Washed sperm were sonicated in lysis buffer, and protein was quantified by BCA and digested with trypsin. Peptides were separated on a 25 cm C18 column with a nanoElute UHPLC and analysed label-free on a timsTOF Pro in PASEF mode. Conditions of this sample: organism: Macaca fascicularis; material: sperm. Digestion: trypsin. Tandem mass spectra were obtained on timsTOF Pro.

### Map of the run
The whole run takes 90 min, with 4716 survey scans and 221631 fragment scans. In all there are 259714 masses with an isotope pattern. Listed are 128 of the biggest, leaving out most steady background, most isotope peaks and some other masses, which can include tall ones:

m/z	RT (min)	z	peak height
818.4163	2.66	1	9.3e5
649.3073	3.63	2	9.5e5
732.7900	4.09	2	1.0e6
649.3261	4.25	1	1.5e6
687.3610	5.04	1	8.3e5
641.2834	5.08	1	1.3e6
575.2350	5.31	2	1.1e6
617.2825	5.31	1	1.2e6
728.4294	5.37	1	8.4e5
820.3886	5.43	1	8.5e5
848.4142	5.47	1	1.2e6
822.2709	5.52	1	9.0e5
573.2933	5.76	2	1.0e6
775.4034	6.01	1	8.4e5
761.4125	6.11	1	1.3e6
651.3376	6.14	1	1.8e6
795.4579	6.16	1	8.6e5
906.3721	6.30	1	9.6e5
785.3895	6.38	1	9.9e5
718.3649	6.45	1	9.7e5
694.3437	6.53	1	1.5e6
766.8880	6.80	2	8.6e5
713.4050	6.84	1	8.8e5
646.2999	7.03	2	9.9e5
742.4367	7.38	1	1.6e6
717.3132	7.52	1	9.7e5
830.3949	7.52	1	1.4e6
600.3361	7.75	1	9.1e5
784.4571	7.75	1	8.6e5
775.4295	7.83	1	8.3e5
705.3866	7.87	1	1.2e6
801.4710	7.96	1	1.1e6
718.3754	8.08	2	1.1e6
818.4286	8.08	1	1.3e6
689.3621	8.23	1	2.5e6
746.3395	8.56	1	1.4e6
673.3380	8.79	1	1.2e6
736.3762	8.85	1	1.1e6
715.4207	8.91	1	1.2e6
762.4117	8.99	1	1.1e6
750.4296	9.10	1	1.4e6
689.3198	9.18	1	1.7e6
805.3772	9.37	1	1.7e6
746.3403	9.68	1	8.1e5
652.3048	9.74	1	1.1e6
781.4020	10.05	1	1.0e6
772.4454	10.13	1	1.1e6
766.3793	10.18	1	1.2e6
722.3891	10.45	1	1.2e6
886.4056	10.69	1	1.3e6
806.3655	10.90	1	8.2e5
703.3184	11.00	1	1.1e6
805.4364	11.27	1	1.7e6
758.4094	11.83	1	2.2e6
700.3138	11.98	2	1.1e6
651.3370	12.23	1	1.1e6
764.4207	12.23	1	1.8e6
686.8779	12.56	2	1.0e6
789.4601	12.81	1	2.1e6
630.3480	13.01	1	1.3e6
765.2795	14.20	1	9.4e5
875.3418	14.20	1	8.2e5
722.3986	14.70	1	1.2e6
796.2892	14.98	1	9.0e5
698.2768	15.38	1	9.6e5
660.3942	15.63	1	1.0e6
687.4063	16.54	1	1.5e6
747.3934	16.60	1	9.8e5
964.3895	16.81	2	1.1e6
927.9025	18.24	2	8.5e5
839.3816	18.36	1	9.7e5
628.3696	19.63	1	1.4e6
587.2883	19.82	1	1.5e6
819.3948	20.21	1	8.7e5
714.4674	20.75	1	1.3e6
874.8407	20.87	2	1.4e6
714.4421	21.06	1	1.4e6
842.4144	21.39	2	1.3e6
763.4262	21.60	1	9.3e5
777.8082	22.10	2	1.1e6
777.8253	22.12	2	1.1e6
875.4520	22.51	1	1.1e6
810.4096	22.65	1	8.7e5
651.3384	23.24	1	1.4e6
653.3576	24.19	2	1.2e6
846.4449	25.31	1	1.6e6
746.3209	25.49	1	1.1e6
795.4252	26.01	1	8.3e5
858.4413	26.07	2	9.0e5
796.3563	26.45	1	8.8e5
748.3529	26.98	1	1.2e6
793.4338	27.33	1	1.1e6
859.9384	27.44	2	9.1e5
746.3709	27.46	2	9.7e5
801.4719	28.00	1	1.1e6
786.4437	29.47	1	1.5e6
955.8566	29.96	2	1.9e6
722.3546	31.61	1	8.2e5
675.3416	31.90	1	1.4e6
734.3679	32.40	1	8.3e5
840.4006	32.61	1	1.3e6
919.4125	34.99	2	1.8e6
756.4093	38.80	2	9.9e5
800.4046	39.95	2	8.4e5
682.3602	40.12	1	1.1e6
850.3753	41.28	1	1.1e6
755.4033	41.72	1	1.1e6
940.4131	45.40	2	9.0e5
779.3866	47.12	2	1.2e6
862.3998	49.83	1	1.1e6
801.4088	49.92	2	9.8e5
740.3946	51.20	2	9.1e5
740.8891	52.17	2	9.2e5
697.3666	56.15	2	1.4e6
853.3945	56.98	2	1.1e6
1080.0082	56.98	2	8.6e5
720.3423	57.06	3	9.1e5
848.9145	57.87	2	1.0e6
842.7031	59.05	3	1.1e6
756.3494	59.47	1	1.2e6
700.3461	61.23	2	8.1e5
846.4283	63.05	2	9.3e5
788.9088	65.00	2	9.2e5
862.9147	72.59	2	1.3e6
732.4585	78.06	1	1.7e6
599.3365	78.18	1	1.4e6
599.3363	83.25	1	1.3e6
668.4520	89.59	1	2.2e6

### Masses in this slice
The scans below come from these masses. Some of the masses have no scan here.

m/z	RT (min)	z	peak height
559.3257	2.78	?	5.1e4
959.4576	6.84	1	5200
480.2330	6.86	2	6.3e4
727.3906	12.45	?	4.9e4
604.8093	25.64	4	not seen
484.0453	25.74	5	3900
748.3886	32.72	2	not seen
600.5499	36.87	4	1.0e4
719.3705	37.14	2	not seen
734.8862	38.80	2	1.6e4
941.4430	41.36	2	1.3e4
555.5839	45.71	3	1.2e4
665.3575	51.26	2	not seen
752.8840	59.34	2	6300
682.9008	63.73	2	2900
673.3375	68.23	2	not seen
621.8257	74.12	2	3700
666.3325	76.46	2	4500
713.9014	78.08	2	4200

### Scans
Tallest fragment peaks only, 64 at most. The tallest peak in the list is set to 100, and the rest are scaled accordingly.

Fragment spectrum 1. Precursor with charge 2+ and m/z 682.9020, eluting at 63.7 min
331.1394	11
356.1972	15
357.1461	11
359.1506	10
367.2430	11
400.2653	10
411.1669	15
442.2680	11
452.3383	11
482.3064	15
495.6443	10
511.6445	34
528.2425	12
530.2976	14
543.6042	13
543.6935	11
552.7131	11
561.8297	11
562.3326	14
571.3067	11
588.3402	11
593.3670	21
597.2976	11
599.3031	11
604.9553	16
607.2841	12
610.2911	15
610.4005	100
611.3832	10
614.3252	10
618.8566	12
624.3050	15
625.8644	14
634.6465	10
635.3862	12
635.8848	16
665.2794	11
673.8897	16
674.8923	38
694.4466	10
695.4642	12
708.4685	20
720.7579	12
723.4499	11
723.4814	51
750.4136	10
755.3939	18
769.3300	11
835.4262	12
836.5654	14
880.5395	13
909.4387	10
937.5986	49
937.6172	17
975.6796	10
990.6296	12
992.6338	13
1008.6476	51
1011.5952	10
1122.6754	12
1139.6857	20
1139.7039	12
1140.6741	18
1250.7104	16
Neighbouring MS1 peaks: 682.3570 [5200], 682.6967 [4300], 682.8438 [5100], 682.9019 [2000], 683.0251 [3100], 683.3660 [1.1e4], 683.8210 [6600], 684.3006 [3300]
Sequence: PQMATLLPLRPK
Posterior probability: 0.98
Not ruled out: none
Peak labels:
ion	m/z
y5+	610.4005
y9+	1008.6476
y6+	723.4814
y5-NH3+	593.3670
y8+	937.6172
y11-NH3+	1250.7104
parent-H2O++	673.8897
b4-NH3+	411.1669
b6-H2O+	624.3050
y11-NH3++	625.8644
y10-NH3++ iso1	562.3326
y7+	836.5654
y10-NH3+	1122.6754
y10+	1139.7039
b8-NH3+	835.4262
y9-H2O+	990.6296
int. QMA	331.1394
y10-NH3++	561.8297
int. PLR	367.2430
y3+	400.2653

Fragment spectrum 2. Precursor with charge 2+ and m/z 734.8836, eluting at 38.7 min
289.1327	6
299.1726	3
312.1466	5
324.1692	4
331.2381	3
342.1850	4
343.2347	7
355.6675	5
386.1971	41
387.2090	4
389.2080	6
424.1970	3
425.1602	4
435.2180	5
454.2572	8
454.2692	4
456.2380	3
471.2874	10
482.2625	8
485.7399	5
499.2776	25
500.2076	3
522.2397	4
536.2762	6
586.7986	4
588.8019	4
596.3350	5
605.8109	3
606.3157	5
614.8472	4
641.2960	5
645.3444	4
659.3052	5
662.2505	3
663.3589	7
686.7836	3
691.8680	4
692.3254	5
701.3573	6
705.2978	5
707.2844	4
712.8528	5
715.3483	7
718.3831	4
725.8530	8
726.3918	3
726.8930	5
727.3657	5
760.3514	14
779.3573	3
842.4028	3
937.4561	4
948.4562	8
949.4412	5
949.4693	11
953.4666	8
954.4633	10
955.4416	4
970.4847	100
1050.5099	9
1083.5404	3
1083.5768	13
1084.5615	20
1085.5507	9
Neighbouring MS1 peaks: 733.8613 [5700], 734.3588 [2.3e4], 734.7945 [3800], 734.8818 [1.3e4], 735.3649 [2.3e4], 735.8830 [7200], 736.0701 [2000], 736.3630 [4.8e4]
Sequence: SGIQLPLTHSSSNK
Posterior probability: 0.99
Not ruled out: none
Peak labels:
ion	m/z
y9+	970.4847
b4+	386.1971
b5+	499.2776
y7+	760.3514
y10+	1083.5768
a5+	471.2874
y9-NH3+	953.4666
b5-NH3+	482.2625
int. PLTHS	536.2762
y9++	485.7399
y6+	659.3052
y11++	606.3157
b6+	596.3350
y4+	435.2180
y6-H2O+	641.2960
y5+	522.2397

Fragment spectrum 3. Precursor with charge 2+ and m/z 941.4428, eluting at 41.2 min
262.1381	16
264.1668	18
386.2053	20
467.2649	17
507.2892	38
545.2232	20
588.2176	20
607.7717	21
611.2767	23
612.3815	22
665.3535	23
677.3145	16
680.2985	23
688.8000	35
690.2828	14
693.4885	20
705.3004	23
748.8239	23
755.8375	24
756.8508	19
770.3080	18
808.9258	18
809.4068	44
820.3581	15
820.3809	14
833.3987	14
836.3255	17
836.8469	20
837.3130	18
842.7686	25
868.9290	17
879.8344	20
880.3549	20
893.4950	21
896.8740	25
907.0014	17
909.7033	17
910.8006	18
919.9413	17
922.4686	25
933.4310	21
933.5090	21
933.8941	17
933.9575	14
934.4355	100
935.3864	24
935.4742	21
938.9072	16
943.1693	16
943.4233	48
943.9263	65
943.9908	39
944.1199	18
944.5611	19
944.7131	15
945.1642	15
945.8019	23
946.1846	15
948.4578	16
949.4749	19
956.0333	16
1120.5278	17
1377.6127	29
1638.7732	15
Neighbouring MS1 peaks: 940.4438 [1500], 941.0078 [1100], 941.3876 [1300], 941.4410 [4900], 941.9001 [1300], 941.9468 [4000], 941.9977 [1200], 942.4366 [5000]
Sequence: LQTC(cam)FINATKGEEQDK
Posterior probability: 0.45
Not ruled out: none
Peak labels:
ion	m/z
y8+	934.4355
y6+	705.3004
b8+	948.4578
y2+	262.1381
y7+	833.3987

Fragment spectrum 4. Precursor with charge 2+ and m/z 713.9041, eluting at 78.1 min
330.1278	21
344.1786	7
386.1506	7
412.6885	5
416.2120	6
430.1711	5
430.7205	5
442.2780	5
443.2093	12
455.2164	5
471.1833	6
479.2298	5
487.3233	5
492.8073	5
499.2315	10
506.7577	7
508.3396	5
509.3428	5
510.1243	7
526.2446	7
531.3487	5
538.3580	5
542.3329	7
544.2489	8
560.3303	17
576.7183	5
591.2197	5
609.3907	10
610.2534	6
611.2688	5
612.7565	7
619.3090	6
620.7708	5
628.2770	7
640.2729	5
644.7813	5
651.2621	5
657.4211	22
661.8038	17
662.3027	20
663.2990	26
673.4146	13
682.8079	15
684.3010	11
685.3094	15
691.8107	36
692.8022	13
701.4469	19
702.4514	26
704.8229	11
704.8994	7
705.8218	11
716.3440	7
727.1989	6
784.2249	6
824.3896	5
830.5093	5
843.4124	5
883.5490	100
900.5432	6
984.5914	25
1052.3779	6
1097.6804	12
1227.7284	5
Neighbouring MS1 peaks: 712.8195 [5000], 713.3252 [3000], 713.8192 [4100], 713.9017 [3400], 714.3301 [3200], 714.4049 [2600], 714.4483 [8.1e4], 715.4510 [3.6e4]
Sequence: AEELTPLILATQK
Posterior probability: 0.85
Not ruled out: none
Peak labels:
ion	m/z
y8+	883.5490
y9+	984.5914
b3+	330.1278
y5+	560.3303
y6+	673.4146
b4+	443.2093
y10+	1097.6804
int. PLILAT	609.3907
b5+	544.2489
parent-H2O++	704.8994
y5-H2O+	542.3329
int. ELT	344.1786
b5-H2O+	526.2446
int. PLILA	508.3396
y9++	492.8073
y8++	442.2780

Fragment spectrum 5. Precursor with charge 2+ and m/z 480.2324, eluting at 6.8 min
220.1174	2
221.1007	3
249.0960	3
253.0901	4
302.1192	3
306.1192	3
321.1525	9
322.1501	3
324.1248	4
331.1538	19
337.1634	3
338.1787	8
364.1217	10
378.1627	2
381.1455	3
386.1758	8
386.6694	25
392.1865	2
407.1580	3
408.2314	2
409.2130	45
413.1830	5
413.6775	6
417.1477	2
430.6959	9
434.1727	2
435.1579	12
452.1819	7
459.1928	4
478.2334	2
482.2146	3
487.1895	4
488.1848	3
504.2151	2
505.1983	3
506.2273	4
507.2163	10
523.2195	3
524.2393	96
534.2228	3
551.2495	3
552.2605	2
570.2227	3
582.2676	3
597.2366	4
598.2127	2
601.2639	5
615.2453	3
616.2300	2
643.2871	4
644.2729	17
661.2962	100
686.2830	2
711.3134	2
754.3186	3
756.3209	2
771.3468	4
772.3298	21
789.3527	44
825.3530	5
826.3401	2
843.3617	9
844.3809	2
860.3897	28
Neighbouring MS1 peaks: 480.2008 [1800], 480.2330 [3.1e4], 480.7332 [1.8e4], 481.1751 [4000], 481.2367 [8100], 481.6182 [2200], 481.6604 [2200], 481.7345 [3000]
Sequence: VAQHDAYR
Posterior probability: 0.99
Not ruled out: none
Peak labels:
ion	m/z
y5+	661.2962
y4+	524.2393
y3+	409.2130
y6+	789.3527
y7+	860.3897
y6-NH3++	386.6694
y6-NH3+	772.3298
y5++	331.1538
y5-NH3+	644.2729
y4-NH3+	507.2163
y2-NH3+	321.1525
y7-NH3+	843.3617
y7++	430.6959
y2+	338.1787
y6-H2O++	386.1758
int. AQHD	452.1819
int. HDA	324.1248
int. HD	253.0901
y5-H2O+	643.2871
int. HDAY	487.1895
y6-H2O+	771.3468
y4-H2O+	506.2273
int. QHD	381.1455
b5-NH3+	534.2228
b5+	551.2495
y5-H2O++	322.1501
y3-NH3+	392.1865

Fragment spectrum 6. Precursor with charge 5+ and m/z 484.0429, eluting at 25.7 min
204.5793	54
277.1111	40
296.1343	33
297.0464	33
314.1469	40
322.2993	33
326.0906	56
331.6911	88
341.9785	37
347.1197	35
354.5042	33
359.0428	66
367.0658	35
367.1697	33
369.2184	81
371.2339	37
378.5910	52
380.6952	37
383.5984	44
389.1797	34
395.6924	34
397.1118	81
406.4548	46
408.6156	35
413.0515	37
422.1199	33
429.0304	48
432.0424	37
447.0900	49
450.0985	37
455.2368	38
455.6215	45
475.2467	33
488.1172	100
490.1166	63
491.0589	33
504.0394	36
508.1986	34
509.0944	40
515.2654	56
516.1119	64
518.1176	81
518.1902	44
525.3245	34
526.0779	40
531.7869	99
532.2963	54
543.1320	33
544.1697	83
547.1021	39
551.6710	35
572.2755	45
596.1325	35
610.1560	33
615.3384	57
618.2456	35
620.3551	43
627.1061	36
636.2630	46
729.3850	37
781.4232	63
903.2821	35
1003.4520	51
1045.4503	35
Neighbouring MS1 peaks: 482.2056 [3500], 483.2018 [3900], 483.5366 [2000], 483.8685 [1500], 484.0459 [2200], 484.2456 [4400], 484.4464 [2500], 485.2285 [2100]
Sequence: C(cam)EDRPVVFTHLLTADHRPPR
Posterior probability: 0.90
Not ruled out: none
Peak labels:
ion	m/z
y9++	531.7869
y5++	331.6911
b4-NH3+	544.1697
y3+	369.2184
b8+	1003.4520
y6-NH3++	380.6952
y4+	525.3245
y8++	475.2467

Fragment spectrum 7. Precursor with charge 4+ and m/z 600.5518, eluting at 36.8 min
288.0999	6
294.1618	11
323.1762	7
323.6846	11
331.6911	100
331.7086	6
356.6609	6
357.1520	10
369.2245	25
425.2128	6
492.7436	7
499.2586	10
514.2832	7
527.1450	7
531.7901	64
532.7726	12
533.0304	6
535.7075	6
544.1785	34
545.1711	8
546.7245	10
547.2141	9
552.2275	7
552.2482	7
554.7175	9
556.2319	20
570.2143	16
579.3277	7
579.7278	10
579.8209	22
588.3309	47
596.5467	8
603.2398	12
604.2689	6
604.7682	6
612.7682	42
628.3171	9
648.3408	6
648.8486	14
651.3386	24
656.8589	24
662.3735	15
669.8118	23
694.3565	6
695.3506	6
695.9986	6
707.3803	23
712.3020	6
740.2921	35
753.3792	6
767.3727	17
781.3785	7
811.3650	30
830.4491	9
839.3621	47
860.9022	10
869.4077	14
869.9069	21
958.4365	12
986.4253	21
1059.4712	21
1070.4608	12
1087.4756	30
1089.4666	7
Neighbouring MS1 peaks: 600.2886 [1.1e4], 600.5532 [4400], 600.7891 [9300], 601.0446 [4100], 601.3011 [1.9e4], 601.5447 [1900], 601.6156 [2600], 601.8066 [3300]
Sequence: C(pyrocam)EDRPVVFTHLLTADHRPPR
Posterior probability: 0.35
Not ruled out: none
Peak labels:
ion	m/z
y5++	331.6911
y9++	531.7901
y10++	588.3309
b7+	839.3621
b10++	612.7682
b6+	740.2921
b4+	544.1785
b9+	1087.4756
a7+	811.3650
y3+	369.2245
y11++	656.8589
y12++	707.3803
y10-NH3++	579.8209
b8+	986.4253
b15++ iso1	869.9069
b13-H2O++	767.3727
y5+	662.3735
b15++	869.4077
a8+	958.4365
b9-NH3+	1070.4608
int. HR	294.1618
b15-NH3++	860.9022
int. FTHL	499.2586
y14++	830.4491
y5-NH3++	323.1762
y10-H2O++	579.3277
b4-NH3+	527.1450
y11-NH3++	648.3408
a6+	712.3020
b10-NH3++ iso1	604.7682
b10-NH3++	604.2689

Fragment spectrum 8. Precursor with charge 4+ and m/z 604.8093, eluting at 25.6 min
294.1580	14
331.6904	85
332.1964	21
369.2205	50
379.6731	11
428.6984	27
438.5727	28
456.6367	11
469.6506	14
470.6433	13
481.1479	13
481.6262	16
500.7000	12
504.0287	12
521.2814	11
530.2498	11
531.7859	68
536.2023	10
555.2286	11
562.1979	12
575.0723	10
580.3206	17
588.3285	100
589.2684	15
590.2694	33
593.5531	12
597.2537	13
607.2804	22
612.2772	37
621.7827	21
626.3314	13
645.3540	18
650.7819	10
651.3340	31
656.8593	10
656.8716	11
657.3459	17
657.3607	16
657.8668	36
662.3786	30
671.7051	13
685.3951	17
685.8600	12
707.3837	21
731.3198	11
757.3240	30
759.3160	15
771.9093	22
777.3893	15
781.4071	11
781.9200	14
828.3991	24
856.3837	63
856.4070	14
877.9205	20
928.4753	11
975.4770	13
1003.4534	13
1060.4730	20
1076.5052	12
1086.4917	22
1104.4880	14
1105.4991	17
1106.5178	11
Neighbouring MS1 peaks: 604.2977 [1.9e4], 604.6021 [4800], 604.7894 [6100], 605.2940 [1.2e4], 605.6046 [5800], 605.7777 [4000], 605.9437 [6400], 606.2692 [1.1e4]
Same neutral mass as scan 6, at another charge and at about the same time. Shared peaks include that scan's b8+, y3+, y5++ and y9++.
Sequence: C(cam)EDRPVVFTHLLTADHRPPR
Posterior probability: 0.90
Not ruled out: none
Peak labels:
ion	m/z
y10++	588.3285
y5++	331.6904
y9++	531.7859
b7+	856.3837
y3+	369.2205
b10-H2O++	612.2772
y5+	662.3786
b6+	757.3240
b7++	428.6984
a7+	828.3991
y13-H2O++	771.9093
b9-H2O+	1086.4917
y12++	707.3837
b15++	877.9205
y5-NH3+	645.3540
b9+ iso1	1105.4991
y11++ iso1	657.3607
b9+	1104.4880
b8+	1003.4534
a9+	1076.5052
y11++	656.8593

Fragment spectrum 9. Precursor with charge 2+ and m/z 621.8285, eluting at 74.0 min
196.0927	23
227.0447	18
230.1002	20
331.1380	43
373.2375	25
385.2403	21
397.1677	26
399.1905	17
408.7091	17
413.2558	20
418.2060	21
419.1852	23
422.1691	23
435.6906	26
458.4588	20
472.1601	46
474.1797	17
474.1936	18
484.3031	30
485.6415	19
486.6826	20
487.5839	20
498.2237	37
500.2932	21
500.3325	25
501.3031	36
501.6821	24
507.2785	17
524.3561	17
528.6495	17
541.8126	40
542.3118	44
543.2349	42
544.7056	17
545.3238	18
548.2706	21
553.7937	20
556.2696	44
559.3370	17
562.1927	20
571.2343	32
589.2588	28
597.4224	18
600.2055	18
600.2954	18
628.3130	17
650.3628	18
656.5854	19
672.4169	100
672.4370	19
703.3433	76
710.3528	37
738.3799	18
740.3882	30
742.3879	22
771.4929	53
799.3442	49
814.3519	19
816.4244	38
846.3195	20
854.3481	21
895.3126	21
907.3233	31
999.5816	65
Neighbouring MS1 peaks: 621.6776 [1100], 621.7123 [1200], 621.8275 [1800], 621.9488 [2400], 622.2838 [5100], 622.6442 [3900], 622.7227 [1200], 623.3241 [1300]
Sequence: (+26)-C(cam)GPMVLDALIK
Posterior probability: 0.75
Not ruled out: none
Peak labels:
ion	m/z
y9+	999.5816
y7+	771.4929
b7+	799.3442
b4+	472.1601
y5-NH3+	542.3118
a5+	543.2349
b5+	571.2343
y9++	500.2932
y6+	672.4370
y5+	559.3370

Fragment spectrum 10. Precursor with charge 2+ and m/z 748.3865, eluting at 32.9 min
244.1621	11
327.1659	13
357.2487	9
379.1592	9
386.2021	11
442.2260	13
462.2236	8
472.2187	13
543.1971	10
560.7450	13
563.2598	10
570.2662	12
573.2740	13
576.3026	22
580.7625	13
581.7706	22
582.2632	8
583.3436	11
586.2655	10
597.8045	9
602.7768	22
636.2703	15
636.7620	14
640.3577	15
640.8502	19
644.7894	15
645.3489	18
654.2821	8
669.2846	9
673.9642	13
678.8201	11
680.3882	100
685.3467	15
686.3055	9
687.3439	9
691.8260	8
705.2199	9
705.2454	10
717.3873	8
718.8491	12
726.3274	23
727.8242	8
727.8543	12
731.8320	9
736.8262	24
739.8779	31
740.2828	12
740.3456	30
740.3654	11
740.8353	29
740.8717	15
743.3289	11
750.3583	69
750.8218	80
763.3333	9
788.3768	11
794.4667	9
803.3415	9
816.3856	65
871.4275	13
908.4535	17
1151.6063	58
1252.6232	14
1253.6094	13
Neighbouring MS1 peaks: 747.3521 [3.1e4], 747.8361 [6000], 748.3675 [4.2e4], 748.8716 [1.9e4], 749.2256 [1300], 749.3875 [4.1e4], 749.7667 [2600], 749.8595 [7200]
Sequence: TDKPTC(cam)IPPELPK
Posterior probability: 0.99
Not ruled out: none
Peak labels:
ion	m/z
y6+	680.3882
b7+	816.3856
y10+	1151.6063
parent-NH3++	739.8779
y10++	576.3026
y11++	640.3577
b11+	1252.6232
b3-H2O+	327.1659
b4+	442.2260
int. PTC(cam)I	472.2187
b10++	570.2662
y5+	583.3436
y2+	244.1621
y3+	357.2487

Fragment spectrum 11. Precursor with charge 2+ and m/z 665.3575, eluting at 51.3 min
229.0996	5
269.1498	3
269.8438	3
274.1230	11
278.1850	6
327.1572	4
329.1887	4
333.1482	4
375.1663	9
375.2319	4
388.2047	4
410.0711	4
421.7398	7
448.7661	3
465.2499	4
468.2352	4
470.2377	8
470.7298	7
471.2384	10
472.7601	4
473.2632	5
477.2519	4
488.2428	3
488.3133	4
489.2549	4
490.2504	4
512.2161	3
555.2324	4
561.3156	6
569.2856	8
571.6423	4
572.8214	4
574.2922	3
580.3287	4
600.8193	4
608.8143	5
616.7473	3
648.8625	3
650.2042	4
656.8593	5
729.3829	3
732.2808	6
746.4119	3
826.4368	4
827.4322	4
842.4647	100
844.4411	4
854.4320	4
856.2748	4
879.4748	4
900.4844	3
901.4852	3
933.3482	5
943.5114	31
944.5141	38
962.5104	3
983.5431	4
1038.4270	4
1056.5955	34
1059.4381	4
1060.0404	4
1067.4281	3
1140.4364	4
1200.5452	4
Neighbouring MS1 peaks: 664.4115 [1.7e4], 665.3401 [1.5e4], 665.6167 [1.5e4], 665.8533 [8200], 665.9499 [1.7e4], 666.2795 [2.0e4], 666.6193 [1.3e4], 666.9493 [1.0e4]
Sequence: LC(cam)ITPQELLSR
Posterior probability: 0.99
Not ruled out: none
Peak labels:
ion	m/z
y7+	842.4647
y9+	1056.5955
y8+	943.5114
b2+	274.1230
int. C(cam)IT	375.1663
b4-H2O+	470.2377
y7++	421.7398
y10++	608.8143
y3+	375.2319
y4+	488.3133

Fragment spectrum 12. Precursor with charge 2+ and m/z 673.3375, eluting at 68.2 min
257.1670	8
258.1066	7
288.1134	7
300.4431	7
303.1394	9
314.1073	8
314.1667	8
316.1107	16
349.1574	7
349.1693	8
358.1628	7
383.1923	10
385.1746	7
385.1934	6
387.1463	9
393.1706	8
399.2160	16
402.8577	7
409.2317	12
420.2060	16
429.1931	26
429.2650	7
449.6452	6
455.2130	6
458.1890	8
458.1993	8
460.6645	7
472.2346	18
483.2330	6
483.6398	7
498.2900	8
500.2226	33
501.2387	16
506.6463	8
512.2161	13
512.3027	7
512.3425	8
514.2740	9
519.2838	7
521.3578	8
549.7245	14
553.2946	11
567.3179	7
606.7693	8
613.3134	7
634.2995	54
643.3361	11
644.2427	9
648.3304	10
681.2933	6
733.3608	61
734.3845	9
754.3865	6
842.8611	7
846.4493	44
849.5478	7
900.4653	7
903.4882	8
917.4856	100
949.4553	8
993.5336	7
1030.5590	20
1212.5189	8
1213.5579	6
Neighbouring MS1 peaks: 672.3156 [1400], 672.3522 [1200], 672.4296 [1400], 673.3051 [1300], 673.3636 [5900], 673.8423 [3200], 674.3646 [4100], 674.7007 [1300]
Sequence: ADELALVDVASDK
Posterior probability: 0.99
Not ruled out: none
Peak labels:
ion	m/z
y9+	917.4856
y7+	733.3608
y6+	634.2995
y8+	846.4493
b4+	429.1931
y10+	1030.5590
b3+	316.1107
y4+	420.2060
int. ELA	314.1667
y3+	349.1693
y9-NH3+	900.4653
b6+	613.3134
a3+	288.1134

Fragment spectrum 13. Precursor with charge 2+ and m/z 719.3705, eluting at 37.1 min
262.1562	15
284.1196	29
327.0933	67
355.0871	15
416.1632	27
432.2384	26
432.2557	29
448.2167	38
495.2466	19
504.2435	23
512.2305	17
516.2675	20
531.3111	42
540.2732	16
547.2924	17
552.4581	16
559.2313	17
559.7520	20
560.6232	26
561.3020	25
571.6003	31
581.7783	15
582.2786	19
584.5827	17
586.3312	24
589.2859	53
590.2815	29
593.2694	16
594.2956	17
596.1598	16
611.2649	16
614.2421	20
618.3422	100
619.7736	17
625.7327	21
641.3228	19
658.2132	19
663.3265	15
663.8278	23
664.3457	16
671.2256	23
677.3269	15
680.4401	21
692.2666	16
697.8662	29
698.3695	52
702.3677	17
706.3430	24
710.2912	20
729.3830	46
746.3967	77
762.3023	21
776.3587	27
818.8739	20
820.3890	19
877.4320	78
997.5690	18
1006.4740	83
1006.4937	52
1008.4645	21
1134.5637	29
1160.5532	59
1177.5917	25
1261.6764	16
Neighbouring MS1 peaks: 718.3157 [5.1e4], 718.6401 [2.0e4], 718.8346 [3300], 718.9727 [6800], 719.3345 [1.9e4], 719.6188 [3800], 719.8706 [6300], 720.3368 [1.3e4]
Sequence: IFK(carb)EMQSVVDAK
Posterior probability: 0.90
Not ruled out: none
Peak labels:
ion	m/z
y6+	618.3422
y9+	1006.4740
y8+	877.4320
y7+	746.3967
y10-NH3+	1160.5532
y10++	589.2859
b8+	1006.4937
y7-NH3+	729.3830
y5+	531.3111
int. FK(carb)E	448.2167
b3+	432.2557
y4+	432.2384
b4+	561.3020
y10+	1177.5917
b8-NH3++	495.2466
b6+	820.3890

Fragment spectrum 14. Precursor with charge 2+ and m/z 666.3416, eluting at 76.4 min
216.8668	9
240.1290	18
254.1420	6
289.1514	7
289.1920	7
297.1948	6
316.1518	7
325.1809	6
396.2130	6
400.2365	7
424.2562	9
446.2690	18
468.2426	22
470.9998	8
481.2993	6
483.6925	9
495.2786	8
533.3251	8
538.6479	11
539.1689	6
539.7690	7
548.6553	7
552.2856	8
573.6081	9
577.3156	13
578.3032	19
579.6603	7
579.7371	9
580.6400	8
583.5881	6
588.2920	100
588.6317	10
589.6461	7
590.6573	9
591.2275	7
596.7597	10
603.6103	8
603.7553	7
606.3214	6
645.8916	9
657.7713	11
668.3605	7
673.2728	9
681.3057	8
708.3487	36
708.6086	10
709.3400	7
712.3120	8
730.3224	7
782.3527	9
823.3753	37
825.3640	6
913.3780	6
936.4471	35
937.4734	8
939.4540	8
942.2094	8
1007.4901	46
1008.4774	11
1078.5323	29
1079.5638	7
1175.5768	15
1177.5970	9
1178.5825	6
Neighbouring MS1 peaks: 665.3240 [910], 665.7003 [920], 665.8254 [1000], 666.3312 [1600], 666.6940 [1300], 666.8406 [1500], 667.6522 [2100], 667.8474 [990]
Sequence: GVPAALDMMLTGR
Posterior probability: 0.99
Not ruled out: none
Peak labels:
ion	m/z
y11++	588.2920
y9+	1007.4901
y7+	823.3753
y6+	708.3487
y8+	936.4471
y10+	1078.5323
int. PAALD	468.2426
y4+	446.2690
y11+	1175.5768
y5+	577.3156
y10++	539.7690
b7-H2O+	606.3214
b4+	325.1809

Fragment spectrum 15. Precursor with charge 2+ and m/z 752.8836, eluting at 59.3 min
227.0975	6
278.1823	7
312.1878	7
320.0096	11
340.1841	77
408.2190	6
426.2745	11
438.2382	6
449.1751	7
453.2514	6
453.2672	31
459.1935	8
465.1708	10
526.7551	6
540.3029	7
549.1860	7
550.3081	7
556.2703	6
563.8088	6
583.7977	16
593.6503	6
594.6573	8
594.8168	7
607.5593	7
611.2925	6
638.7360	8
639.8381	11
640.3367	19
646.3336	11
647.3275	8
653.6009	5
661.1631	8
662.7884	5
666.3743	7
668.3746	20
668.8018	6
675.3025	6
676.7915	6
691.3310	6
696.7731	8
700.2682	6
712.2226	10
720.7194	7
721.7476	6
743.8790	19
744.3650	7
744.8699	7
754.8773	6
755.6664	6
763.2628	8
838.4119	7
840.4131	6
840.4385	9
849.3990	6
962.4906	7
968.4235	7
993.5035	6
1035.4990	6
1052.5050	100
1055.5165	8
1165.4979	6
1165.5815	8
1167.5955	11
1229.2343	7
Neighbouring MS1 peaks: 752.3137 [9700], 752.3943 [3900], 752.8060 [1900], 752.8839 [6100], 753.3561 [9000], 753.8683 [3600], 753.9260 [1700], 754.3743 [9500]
Sequence: PEILPDGDHDLKR
Posterior probability: 0.90
Not ruled out: none
Peak labels:
ion	m/z
y9+	1052.5050
b3+	340.1841
b4+	453.2672
y5+	668.3746
parent-H2O++	743.8790
y11++	639.8381
y10+	1165.5815
parent-NH3++ iso1	744.8699
a3+	312.1878
parent-NH3++	744.3650
y9++	526.7551
b2+	227.0975

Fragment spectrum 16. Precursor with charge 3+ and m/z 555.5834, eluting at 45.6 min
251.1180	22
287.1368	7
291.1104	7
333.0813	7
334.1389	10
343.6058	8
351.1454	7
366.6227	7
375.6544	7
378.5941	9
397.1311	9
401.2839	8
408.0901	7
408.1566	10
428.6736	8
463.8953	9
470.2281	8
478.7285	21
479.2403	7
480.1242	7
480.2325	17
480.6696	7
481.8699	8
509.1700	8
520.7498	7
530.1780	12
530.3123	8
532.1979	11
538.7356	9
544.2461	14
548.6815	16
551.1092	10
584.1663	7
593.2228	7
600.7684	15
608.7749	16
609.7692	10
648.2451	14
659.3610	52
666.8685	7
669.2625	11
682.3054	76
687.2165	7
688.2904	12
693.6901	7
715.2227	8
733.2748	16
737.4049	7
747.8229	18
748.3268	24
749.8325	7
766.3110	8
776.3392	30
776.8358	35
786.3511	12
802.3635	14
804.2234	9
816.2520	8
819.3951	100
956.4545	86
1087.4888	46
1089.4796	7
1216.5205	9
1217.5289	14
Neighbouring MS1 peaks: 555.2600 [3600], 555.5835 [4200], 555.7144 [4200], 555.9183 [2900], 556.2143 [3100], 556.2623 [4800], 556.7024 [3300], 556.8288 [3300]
Sequence: LGMFEMHC(cam)EELIR
Posterior probability: 0.99
Not ruled out: none
Peak labels:
ion	m/z
y6+	819.3951
y7+	956.4545
y10++	682.3054
y5+	659.3610
y8+	1087.4888
y12++ iso1	776.8358
y12++	776.3392
y11++ iso1	748.3268
y7++	478.7285
y11++	747.8229
y9++	608.7749
y8++	544.2461
y6-NH3+	802.3635
int. MFE	408.1566
y9+	1216.5205
y3+	401.2839

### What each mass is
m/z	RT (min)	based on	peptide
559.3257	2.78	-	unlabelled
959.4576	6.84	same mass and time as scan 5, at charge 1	VAQHDAYR
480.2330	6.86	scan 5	VAQHDAYR
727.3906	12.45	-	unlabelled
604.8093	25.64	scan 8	C(cam)EDRPVVFTHLLTADHRPPR
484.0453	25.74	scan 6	C(cam)EDRPVVFTHLLTADHRPPR
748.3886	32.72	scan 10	TDKPTC(cam)IPPELPK
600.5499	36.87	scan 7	C(pyrocam)EDRPVVFTHLLTADHRPPR (only a guess)
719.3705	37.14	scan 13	IFK(carb)EMQSVVDAK
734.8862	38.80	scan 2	SGIQLPLTHSSSNK
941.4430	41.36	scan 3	LQTC(cam)FINATKGEEQDK (only a guess)
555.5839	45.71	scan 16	LGMFEMHC(cam)EELIR
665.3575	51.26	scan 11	LC(cam)ITPQELLSR
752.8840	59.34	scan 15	PEILPDGDHDLKR
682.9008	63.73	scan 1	PQMATLLPLRPK
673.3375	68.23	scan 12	ADELALVDVASDK
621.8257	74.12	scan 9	(+26)-C(cam)GPMVLDALIK (uncertain)
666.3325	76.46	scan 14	GVPAALDMMLTGR
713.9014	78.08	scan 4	AEELTPLILATQK